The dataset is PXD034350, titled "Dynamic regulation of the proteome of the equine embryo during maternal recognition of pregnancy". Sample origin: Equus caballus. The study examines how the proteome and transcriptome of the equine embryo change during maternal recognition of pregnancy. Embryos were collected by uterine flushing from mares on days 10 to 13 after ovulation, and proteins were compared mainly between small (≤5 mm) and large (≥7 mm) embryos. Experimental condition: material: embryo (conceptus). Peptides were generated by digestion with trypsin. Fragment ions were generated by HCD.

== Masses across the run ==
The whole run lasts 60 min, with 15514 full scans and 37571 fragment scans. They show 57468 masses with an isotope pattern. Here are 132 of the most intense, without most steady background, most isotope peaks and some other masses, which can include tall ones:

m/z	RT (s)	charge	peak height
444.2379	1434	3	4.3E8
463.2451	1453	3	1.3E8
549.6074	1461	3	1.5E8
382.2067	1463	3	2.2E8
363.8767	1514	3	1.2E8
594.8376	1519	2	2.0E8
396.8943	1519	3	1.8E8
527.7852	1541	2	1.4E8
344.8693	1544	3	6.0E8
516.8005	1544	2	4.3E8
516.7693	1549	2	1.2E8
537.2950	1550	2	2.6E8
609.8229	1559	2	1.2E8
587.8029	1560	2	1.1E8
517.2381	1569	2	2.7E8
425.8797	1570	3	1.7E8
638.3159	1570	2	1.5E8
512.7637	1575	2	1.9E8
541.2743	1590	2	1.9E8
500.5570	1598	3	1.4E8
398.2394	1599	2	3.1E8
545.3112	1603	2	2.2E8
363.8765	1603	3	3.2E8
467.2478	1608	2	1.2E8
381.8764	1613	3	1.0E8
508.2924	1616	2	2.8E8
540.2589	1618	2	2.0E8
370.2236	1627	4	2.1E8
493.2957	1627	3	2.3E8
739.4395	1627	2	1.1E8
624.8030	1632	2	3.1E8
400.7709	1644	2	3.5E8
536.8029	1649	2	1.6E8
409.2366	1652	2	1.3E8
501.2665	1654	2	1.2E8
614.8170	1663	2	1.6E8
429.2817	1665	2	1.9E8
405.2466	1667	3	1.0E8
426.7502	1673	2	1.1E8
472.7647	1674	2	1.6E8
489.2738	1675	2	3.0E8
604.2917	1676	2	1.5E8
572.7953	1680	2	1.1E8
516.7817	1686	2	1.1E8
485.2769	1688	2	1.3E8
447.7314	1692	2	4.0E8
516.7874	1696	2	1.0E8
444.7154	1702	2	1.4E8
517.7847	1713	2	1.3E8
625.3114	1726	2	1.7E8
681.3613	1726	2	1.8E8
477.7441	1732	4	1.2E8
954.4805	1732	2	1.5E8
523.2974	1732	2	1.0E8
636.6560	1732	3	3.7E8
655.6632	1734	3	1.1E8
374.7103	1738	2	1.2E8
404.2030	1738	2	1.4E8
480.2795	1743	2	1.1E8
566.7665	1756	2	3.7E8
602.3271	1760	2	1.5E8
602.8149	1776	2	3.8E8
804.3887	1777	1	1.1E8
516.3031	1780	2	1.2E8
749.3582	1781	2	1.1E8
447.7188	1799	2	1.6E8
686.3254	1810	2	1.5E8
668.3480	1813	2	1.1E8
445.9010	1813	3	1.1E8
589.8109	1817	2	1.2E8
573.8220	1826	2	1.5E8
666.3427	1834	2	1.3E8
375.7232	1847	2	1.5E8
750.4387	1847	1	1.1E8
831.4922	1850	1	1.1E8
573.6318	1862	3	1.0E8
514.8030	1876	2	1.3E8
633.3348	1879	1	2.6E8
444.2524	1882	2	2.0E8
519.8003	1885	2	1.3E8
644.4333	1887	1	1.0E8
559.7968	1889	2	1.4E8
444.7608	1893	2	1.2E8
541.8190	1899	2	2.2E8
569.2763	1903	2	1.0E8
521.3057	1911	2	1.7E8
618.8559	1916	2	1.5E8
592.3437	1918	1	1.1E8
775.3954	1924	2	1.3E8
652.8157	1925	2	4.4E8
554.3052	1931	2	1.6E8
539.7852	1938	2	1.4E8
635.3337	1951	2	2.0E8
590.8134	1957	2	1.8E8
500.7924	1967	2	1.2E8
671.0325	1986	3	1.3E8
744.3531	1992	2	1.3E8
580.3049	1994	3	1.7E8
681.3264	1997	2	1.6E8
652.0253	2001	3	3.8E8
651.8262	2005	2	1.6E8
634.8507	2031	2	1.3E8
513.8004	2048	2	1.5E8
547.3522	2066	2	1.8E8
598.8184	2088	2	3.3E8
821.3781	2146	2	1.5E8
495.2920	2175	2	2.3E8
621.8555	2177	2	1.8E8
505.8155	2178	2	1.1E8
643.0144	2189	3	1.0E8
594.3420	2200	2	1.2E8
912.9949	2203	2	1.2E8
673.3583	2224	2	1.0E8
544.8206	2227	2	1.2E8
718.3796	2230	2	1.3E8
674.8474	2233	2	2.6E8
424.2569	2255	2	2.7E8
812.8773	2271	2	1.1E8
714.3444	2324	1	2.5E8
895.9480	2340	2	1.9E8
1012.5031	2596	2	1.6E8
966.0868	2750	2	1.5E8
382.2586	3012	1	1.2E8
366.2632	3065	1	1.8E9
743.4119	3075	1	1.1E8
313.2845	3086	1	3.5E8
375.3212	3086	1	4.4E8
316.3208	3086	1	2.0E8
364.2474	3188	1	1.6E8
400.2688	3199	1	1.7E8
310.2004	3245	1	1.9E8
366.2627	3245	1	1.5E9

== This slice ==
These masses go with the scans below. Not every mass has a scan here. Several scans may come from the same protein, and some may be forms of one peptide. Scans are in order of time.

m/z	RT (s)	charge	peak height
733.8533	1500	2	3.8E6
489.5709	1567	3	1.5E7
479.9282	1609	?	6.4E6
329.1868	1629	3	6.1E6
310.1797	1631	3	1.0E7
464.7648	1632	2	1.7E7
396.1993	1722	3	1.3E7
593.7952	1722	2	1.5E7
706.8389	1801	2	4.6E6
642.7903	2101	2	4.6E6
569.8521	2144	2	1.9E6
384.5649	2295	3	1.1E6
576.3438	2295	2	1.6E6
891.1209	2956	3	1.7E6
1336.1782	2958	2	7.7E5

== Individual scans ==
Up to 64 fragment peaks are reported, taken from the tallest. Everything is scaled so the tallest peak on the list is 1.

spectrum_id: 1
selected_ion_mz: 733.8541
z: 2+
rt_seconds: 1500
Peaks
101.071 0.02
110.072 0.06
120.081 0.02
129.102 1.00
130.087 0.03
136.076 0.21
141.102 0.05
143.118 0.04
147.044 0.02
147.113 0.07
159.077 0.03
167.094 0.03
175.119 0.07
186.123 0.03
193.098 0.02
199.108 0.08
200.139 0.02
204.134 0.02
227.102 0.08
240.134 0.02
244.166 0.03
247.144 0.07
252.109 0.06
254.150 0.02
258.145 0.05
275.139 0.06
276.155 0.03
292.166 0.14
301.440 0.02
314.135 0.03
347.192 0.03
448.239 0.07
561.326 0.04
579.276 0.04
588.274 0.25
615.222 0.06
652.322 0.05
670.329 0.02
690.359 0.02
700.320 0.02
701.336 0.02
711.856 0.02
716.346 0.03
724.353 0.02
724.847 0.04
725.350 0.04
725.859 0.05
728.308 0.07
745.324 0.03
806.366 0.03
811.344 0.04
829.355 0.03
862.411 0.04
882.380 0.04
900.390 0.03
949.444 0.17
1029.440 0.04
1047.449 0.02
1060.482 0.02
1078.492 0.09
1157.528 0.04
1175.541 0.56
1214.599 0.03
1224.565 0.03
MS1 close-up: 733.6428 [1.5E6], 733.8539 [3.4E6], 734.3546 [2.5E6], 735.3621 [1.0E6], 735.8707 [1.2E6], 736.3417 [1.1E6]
Interpretation: YKPESD[Carbamidomethyl]ELTAEK, likely, 65%; alternatively YKPESDE[Carbamidomethyl]LTAEK, long shot, 10%
The fragments leave the site open.
Source protein: Protein disulfide-isomerase (P4HB, F7B821), if the peptide is right
Marked peaks (first sequence):
mz,ion
129.102,y1-H2O
130.087,y1-NH3
136.076,Imm-Y
147.113,y1
199.108,int. PE-CO
227.102,int. PE
258.145,y2-H2O
275.139,b2-NH3
276.155,y2
292.166,b2
314.135,int. PES
347.192,y3
448.239,y4
561.326,y5
588.274,y10^2
615.222,int. PESD[Carbamidomethyl]E
652.322,y11^2
724.847,p-H2O^2
725.350,p-H2O^2 isotope
728.308,int. PESD[Carbamidomethyl]EL
862.411,y7
949.444,y8
1060.482,y9-H2O
1078.492,y9
1157.528,y10-H2O
1175.541,y10

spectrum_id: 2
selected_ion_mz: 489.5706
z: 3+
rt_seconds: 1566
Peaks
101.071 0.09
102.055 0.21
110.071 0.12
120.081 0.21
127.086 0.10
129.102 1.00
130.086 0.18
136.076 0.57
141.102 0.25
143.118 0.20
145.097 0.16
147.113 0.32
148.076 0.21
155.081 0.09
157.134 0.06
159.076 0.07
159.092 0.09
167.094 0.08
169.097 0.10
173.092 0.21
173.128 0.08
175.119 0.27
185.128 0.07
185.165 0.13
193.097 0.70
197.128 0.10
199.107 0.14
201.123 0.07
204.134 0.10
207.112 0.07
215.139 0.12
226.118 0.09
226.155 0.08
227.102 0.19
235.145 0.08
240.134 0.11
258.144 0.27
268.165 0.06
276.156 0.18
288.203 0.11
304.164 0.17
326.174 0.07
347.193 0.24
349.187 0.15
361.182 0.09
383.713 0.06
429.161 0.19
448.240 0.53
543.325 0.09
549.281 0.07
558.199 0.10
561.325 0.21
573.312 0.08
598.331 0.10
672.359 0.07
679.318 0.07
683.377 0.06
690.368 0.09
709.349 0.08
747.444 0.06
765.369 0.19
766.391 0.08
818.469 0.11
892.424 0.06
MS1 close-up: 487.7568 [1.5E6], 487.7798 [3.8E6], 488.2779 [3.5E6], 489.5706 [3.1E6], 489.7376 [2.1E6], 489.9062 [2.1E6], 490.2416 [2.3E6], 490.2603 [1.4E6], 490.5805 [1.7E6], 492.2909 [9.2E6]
Interpretation: [Carbamidomethyl]-YKPESDELTAEK, likely, 70%; alternatively YK[Carbamidomethyl]PESDELTAEK, long shot, 5%
The fragments leave the site open.
Source protein: Protein disulfide-isomerase (P4HB, F7B821), if the peptide is right
Marked peaks (first sequence):
mz,ion
102.055,Imm-E
129.102,y1-H2O
130.086,y1-NH3
136.076,Imm-Y
147.113,y1
193.097,a1
258.144,y2-H2O
276.156,y2
347.193,y3
349.187,b2
429.161,int. PESD
448.240,y4
561.325,y5
672.359,y6-H2O
690.368,y6
892.424,y8

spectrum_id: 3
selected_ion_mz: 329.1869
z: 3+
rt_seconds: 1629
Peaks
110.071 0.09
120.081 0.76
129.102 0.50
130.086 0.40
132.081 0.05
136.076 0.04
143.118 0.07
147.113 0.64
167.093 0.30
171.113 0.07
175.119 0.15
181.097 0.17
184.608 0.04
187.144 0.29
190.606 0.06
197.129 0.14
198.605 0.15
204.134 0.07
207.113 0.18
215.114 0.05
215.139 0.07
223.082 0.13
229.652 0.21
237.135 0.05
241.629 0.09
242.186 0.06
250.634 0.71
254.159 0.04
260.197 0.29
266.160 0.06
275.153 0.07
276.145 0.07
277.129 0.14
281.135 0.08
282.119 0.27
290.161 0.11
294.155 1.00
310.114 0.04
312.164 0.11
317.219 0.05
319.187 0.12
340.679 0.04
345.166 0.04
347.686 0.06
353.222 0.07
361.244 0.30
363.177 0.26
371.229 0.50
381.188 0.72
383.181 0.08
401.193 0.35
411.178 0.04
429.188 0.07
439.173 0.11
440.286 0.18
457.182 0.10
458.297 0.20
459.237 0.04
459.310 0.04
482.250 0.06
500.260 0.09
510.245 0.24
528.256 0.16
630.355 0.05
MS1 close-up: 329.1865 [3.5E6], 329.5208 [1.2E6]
Interpretation: [Carbamidomethyl]-VHSFPTLK, toss-up, 40%; alternatively VH[Carbamidomethyl]SFPTLK, long shot, 35%
The fragments leave the site open.
Source protein: Protein disulfide-isomerase (P4HB, F7B821), if the peptide is right
Marked peaks (first sequence):
mz,ion
110.071,Imm-H
120.081,Imm-F
129.102,a1
130.086,y1-NH3
147.113,y1
187.144,int. TL-CO
197.129,int. TL-H2O
215.139,int. TL
229.652,y4^2
242.186,y2-H2O
260.197,y2
266.160,a2
276.145,b2-H2O
294.155,b2
361.244,y3
363.177,b3-H2O
381.188,b3
440.286,y4-H2O
458.297,y4
500.260,a4
510.245,b4-H2O
528.256,b4

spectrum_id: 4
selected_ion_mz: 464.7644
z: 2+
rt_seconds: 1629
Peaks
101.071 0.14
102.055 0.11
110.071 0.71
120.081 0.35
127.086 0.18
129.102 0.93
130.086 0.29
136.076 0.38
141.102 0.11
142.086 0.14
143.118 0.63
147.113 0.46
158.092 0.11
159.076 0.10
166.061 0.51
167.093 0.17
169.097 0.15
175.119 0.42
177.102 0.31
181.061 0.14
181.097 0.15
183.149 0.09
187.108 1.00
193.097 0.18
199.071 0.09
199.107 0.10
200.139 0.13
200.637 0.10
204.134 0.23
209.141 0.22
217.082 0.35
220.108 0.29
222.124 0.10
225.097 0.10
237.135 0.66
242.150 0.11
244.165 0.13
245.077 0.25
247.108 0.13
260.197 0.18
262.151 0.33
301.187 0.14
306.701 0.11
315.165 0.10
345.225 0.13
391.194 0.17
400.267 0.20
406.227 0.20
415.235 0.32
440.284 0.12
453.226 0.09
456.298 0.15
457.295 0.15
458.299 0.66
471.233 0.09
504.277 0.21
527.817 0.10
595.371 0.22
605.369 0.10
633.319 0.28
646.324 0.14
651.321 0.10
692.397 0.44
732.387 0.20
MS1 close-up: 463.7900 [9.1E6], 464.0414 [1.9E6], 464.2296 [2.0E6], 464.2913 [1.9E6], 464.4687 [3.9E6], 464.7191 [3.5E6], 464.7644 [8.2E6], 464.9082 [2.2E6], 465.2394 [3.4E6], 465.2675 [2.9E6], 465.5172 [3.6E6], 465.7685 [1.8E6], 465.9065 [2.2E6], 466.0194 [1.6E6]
Interpretation: VHSFPTLK, near certain, 99%
Source protein: Protein disulfide-isomerase (P4HB, F7B821)
Marked peaks:
mz,ion
110.071,Imm-H
120.081,Imm-F
129.102,y1-H2O
130.086,y1-NH3
147.113,y1
209.141,a2
237.135,b2
260.197,y2
406.227,y7-H2O^2
415.235,y7^2
440.284,y4-H2O
453.226,b4-H2O
458.299,y4
471.233,b4
605.369,y5
651.321,b6-H2O
692.397,y6

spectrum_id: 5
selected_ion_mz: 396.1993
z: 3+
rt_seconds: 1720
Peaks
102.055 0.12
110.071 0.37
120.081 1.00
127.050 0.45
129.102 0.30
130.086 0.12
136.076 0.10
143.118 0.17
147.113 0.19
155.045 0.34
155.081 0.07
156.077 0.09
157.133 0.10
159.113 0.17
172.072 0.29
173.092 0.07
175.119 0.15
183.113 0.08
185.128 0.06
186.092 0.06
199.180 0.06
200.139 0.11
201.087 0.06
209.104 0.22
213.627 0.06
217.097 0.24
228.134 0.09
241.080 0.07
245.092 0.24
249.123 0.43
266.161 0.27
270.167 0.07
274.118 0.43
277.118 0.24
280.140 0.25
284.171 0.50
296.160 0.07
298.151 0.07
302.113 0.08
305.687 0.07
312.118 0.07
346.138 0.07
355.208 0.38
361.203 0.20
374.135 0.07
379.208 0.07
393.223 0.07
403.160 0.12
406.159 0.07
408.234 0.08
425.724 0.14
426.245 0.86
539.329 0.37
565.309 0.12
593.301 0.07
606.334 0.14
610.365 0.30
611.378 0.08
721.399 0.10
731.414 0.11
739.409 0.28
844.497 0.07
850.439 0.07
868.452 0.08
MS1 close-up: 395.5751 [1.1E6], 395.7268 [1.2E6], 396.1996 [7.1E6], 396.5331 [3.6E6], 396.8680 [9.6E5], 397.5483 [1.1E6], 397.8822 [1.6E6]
Interpretation: GNFEEALAAHK, near certain, 99%
Source protein: Protein disulfide-isomerase (P4HB, F7B821)
Marked peaks:
mz,ion
102.055,Imm-E
110.071,Imm-H
120.081,Imm-F
129.102,y1-H2O
130.086,y1-NH3
147.113,y1
155.045,b2-NH3
157.133,int. AL-CO
172.072,b2
173.092,int. EA-CO
185.128,int. AL
201.087,int. EA
209.104,int. AH
213.627,y4^2
249.123,int. FE-CO
266.161,y2-H2O
270.167,y5^2
277.118,int. FE
280.140,int. AAH
284.171,y2
302.113,b3-NH3
305.687,y6^2
355.208,y3
361.203,y7-H2O^2
393.223,int. LAAH
406.159,int. FEE
408.234,y4-H2O
425.724,y8-H2O^2
426.245,y4
539.329,y5
610.365,y6
721.399,y7-H2O
739.409,y7
850.439,y8-H2O
868.452,y8

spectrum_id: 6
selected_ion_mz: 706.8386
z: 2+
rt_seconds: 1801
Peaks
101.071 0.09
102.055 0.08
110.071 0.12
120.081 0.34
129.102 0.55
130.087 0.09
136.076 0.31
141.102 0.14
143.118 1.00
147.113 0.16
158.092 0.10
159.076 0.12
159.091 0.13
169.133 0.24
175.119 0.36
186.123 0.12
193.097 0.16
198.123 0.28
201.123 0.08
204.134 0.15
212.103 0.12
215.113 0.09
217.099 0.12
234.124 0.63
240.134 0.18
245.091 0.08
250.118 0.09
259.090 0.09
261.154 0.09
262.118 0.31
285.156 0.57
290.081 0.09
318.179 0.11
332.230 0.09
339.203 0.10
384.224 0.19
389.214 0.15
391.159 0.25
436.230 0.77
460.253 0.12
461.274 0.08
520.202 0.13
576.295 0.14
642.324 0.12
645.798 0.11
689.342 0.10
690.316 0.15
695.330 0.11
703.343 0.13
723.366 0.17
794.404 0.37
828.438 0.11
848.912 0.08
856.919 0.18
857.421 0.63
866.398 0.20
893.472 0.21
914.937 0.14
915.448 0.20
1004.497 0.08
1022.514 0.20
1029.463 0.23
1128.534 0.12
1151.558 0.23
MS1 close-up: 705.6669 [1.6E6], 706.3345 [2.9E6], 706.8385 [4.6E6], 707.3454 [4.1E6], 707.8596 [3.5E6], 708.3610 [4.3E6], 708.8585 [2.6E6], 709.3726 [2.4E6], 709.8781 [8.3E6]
Interpretation: NFEEVAFDEK[Carbamidomethyl]K, likely, 70%
Source protein: Protein disulfide-isomerase (P4HB, F7B821), if the peptide is right
Marked peaks:
mz,ion
102.055,Imm-E
120.081,Imm-F
129.102,y1-H2O
130.087,y1-NH3
147.113,y1
234.124,a2
245.091,b2-NH3
262.118,b2
318.179,int. VAF
332.230,y2
391.159,b3
461.274,y3
520.202,b4
576.295,y4
690.316,b6
723.366,y5
794.404,y6
893.472,y7
1004.497,y8-H2O
1022.514,y8
1151.558,y9

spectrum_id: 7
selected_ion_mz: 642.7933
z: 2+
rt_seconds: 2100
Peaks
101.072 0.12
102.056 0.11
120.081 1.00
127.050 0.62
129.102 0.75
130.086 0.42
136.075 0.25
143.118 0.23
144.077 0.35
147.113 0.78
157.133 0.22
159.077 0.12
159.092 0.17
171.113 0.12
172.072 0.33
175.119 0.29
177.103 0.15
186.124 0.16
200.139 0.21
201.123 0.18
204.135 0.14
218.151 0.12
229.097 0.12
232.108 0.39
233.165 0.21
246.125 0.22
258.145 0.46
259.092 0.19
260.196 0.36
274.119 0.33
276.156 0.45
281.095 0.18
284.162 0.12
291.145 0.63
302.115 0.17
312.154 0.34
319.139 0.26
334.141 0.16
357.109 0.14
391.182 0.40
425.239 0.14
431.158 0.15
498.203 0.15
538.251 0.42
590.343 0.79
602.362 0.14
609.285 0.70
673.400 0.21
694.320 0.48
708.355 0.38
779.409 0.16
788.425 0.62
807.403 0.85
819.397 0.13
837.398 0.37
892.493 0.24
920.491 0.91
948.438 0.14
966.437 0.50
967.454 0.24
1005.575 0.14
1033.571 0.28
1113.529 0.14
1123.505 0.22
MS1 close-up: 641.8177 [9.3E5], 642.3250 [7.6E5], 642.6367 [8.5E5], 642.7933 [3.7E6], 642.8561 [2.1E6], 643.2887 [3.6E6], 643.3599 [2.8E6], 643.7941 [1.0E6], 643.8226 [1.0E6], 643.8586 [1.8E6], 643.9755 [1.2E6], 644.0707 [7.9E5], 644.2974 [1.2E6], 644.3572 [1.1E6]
Interpretation: [Carbamidomethyl]-NFEEVAFDEK, likely, 75%
Source protein: Protein disulfide-isomerase (P4HB, F7B821), if the peptide is right
Marked peaks:
mz,ion
102.056,Imm-E
120.081,Imm-F
129.102,y1-H2O
130.086,y1-NH3
144.077,a1
147.113,y1
172.072,b1
258.145,y2-H2O
276.156,y2
291.145,a2
302.115,b2-NH3
319.139,b2
334.141,int. AFD
391.182,y3
431.158,b3-NH3
538.251,y4
609.285,y5
708.355,y6
837.398,y7
948.438,y8-H2O
966.437,y8

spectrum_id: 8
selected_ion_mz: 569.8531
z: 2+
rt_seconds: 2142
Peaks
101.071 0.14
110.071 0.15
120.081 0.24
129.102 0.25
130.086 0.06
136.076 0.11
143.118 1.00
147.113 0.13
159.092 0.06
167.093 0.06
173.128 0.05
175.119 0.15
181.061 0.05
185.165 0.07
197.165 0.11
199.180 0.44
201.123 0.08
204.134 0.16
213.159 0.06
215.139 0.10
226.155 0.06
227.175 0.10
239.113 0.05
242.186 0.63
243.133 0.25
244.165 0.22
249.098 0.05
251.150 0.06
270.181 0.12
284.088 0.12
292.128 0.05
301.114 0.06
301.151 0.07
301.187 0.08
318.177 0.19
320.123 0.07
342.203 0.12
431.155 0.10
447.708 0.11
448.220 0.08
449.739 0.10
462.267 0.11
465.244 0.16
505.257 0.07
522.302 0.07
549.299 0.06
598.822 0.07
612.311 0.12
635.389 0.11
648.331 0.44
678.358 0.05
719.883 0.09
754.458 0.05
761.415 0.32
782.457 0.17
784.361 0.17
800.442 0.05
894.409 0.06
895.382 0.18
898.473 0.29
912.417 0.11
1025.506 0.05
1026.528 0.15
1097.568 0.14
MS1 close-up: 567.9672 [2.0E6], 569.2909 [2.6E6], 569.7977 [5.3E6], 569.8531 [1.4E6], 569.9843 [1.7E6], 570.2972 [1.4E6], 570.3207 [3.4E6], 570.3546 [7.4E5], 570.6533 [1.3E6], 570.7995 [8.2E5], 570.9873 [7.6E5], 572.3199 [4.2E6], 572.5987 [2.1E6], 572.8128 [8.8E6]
Interpretation: none found

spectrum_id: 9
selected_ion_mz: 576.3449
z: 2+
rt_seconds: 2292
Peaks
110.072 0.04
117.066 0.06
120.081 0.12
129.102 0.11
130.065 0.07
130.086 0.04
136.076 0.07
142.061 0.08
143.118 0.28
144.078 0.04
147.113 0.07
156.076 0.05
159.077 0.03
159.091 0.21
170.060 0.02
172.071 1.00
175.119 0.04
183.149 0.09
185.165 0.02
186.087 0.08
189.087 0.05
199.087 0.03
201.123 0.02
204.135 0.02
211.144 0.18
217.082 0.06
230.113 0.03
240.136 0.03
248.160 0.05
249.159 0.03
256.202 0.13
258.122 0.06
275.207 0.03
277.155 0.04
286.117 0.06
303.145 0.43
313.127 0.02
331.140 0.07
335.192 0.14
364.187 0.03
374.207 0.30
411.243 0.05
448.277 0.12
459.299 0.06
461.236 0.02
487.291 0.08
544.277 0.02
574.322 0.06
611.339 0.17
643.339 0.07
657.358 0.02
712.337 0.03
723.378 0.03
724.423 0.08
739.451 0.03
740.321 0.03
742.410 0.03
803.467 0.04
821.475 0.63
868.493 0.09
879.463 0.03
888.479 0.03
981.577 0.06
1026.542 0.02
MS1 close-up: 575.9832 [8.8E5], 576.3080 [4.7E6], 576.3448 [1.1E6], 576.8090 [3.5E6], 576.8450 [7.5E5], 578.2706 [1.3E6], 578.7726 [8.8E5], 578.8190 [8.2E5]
Interpretation: [Carbamidomethyl]-ILEFFGLKK, toss-up, 40%
Source protein: Protein disulfide-isomerase (P4HB, F7B821), if the peptide is right
Marked peaks:
mz,ion
120.081,Imm-F
129.102,y1-H2O
130.086,y1-NH3
143.118,a1
147.113,y1
256.202,a2
275.207,y2
739.451,y6
868.493,y7
981.577,y8

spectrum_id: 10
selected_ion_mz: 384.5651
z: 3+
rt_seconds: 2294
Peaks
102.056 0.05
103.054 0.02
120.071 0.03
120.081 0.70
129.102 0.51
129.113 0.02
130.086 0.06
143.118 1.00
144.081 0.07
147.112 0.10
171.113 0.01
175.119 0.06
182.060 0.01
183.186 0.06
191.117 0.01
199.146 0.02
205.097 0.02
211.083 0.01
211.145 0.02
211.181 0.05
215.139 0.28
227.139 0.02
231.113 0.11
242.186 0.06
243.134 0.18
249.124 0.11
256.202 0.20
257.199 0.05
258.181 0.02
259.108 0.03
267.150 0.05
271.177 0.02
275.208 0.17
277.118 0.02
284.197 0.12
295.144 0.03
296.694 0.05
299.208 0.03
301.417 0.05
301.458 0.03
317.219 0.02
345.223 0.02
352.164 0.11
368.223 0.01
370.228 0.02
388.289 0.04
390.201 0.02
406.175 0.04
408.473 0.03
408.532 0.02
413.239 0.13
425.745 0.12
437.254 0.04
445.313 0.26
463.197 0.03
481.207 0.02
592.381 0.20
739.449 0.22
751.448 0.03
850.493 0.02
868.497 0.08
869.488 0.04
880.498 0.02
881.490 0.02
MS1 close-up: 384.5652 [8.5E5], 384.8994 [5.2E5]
Interpretation: [Carbamidomethyl]-ILEFFGLKK, very likely, 85%
Source protein: Protein disulfide-isomerase (P4HB, F7B821)
Marked peaks:
mz,ion
102.056,Imm-E
120.081,Imm-F
129.102,y1-H2O
130.086,y1-NH3
143.118,a1
147.112,y1
171.113,b1
205.097,int. FG
215.139,int. LE-CO
242.186,int. LK
243.134,int. LE
249.124,int. EF-CO
256.202,a2
257.199,y2-H2O
258.181,y2-NH3
259.108,int. EF-H2O
267.150,int. FF-CO
275.208,y2
277.118,int. EF
284.197,b2
295.144,int. FF
296.694,y5^2
299.208,int. GLK
352.164,int. FFG
370.228,y6^2
388.289,y3
390.201,int. LEF
413.239,b3
425.745,y7-H2O^2
445.313,y4
481.207,int. EFFG
592.381,y5
739.449,y6
868.497,y7

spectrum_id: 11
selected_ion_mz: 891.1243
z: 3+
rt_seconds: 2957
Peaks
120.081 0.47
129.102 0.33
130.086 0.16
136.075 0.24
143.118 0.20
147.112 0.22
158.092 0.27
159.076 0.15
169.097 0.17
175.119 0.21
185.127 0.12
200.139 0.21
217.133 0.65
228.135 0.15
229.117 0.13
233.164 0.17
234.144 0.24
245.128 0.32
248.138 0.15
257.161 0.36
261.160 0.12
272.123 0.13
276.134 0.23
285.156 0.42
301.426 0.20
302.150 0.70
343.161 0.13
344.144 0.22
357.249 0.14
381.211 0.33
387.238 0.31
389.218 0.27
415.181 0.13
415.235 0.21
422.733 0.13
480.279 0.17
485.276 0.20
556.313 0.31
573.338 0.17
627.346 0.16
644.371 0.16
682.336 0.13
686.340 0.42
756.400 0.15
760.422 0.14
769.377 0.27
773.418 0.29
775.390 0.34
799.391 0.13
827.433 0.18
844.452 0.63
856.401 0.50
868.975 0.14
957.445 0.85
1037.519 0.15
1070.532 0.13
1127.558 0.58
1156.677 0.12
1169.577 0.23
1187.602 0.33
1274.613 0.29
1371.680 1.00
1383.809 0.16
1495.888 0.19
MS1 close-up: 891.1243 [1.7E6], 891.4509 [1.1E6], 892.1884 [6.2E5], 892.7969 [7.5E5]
Interpretation: QFLLAAEAIDDIPFGITSSSDVFSK, near certain, 99%
Source protein: Protein disulfide-isomerase (P4HB, F7B821)
Marked peaks:
mz,ion
120.081,Imm-F
129.102,y1-H2O
130.086,y1-NH3
147.112,y1
185.127,int. LA
217.133,int. PF-CO
229.117,int. ID
233.164,int. FL-CO
234.144,y2
245.128,int. PF
248.138,a2
261.160,int. FL
272.123,int. AAE
276.134,b2
302.150,int. PFG
343.161,int. AAEA
344.144,int. IDD
381.211,y3
389.218,b3
415.181,int. AIDD
415.235,int. IPFG
480.279,y4
485.276,b4-NH3
556.313,b5-NH3
573.338,b5
627.346,b6-NH3
644.371,b6
682.336,y6
686.340,y13^2
769.377,y7
773.418,b7
827.433,b8-NH3
844.452,b8
856.401,y8
957.445,y9
1070.532,y10
1127.558,y11
1169.577,b11-H2O
1187.602,b11
1274.613,y12
1371.680,y13

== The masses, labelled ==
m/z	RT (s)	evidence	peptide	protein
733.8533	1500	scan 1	YKPESD[Carbamidomethyl]ELTAEK (uncertain)	P4HB, if the peptide is right
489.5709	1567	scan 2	[Carbamidomethyl]-YKPESDELTAEK (uncertain)	P4HB, if the peptide is right
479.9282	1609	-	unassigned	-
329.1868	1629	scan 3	[Carbamidomethyl]-VHSFPTLK (only a guess)	P4HB, if the peptide is right
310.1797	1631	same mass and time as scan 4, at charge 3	VHSFPTLK	P4HB
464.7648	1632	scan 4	VHSFPTLK	P4HB
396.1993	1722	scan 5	GNFEEALAAHK	P4HB
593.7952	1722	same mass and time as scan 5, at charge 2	GNFEEALAAHK	P4HB
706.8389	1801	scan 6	NFEEVAFDEK[Carbamidomethyl]K (uncertain)	P4HB, if the peptide is right
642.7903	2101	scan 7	[Carbamidomethyl]-NFEEVAFDEK (uncertain)	P4HB, if the peptide is right
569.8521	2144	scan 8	unassigned	-
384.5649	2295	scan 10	[Carbamidomethyl]-ILEFFGLKK	P4HB
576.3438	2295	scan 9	[Carbamidomethyl]-ILEFFGLKK (only a guess)	P4HB, if the peptide is right
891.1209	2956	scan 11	QFLLAAEAIDDIPFGITSSSDVFSK	P4HB
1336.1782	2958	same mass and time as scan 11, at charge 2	QFLLAAEAIDDIPFGITSSSDVFSK	P4HB

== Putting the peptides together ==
- Scans 4, 5, 10 and 11: 4 peptides of Protein disulfide-isomerase (P4HB, F7B821). These scans cover residues 34-44, 173-197, 303-311 and 439-446 of its 510 residues. Scans 1, 2, 3, 6, 7 and 9 may belong here too.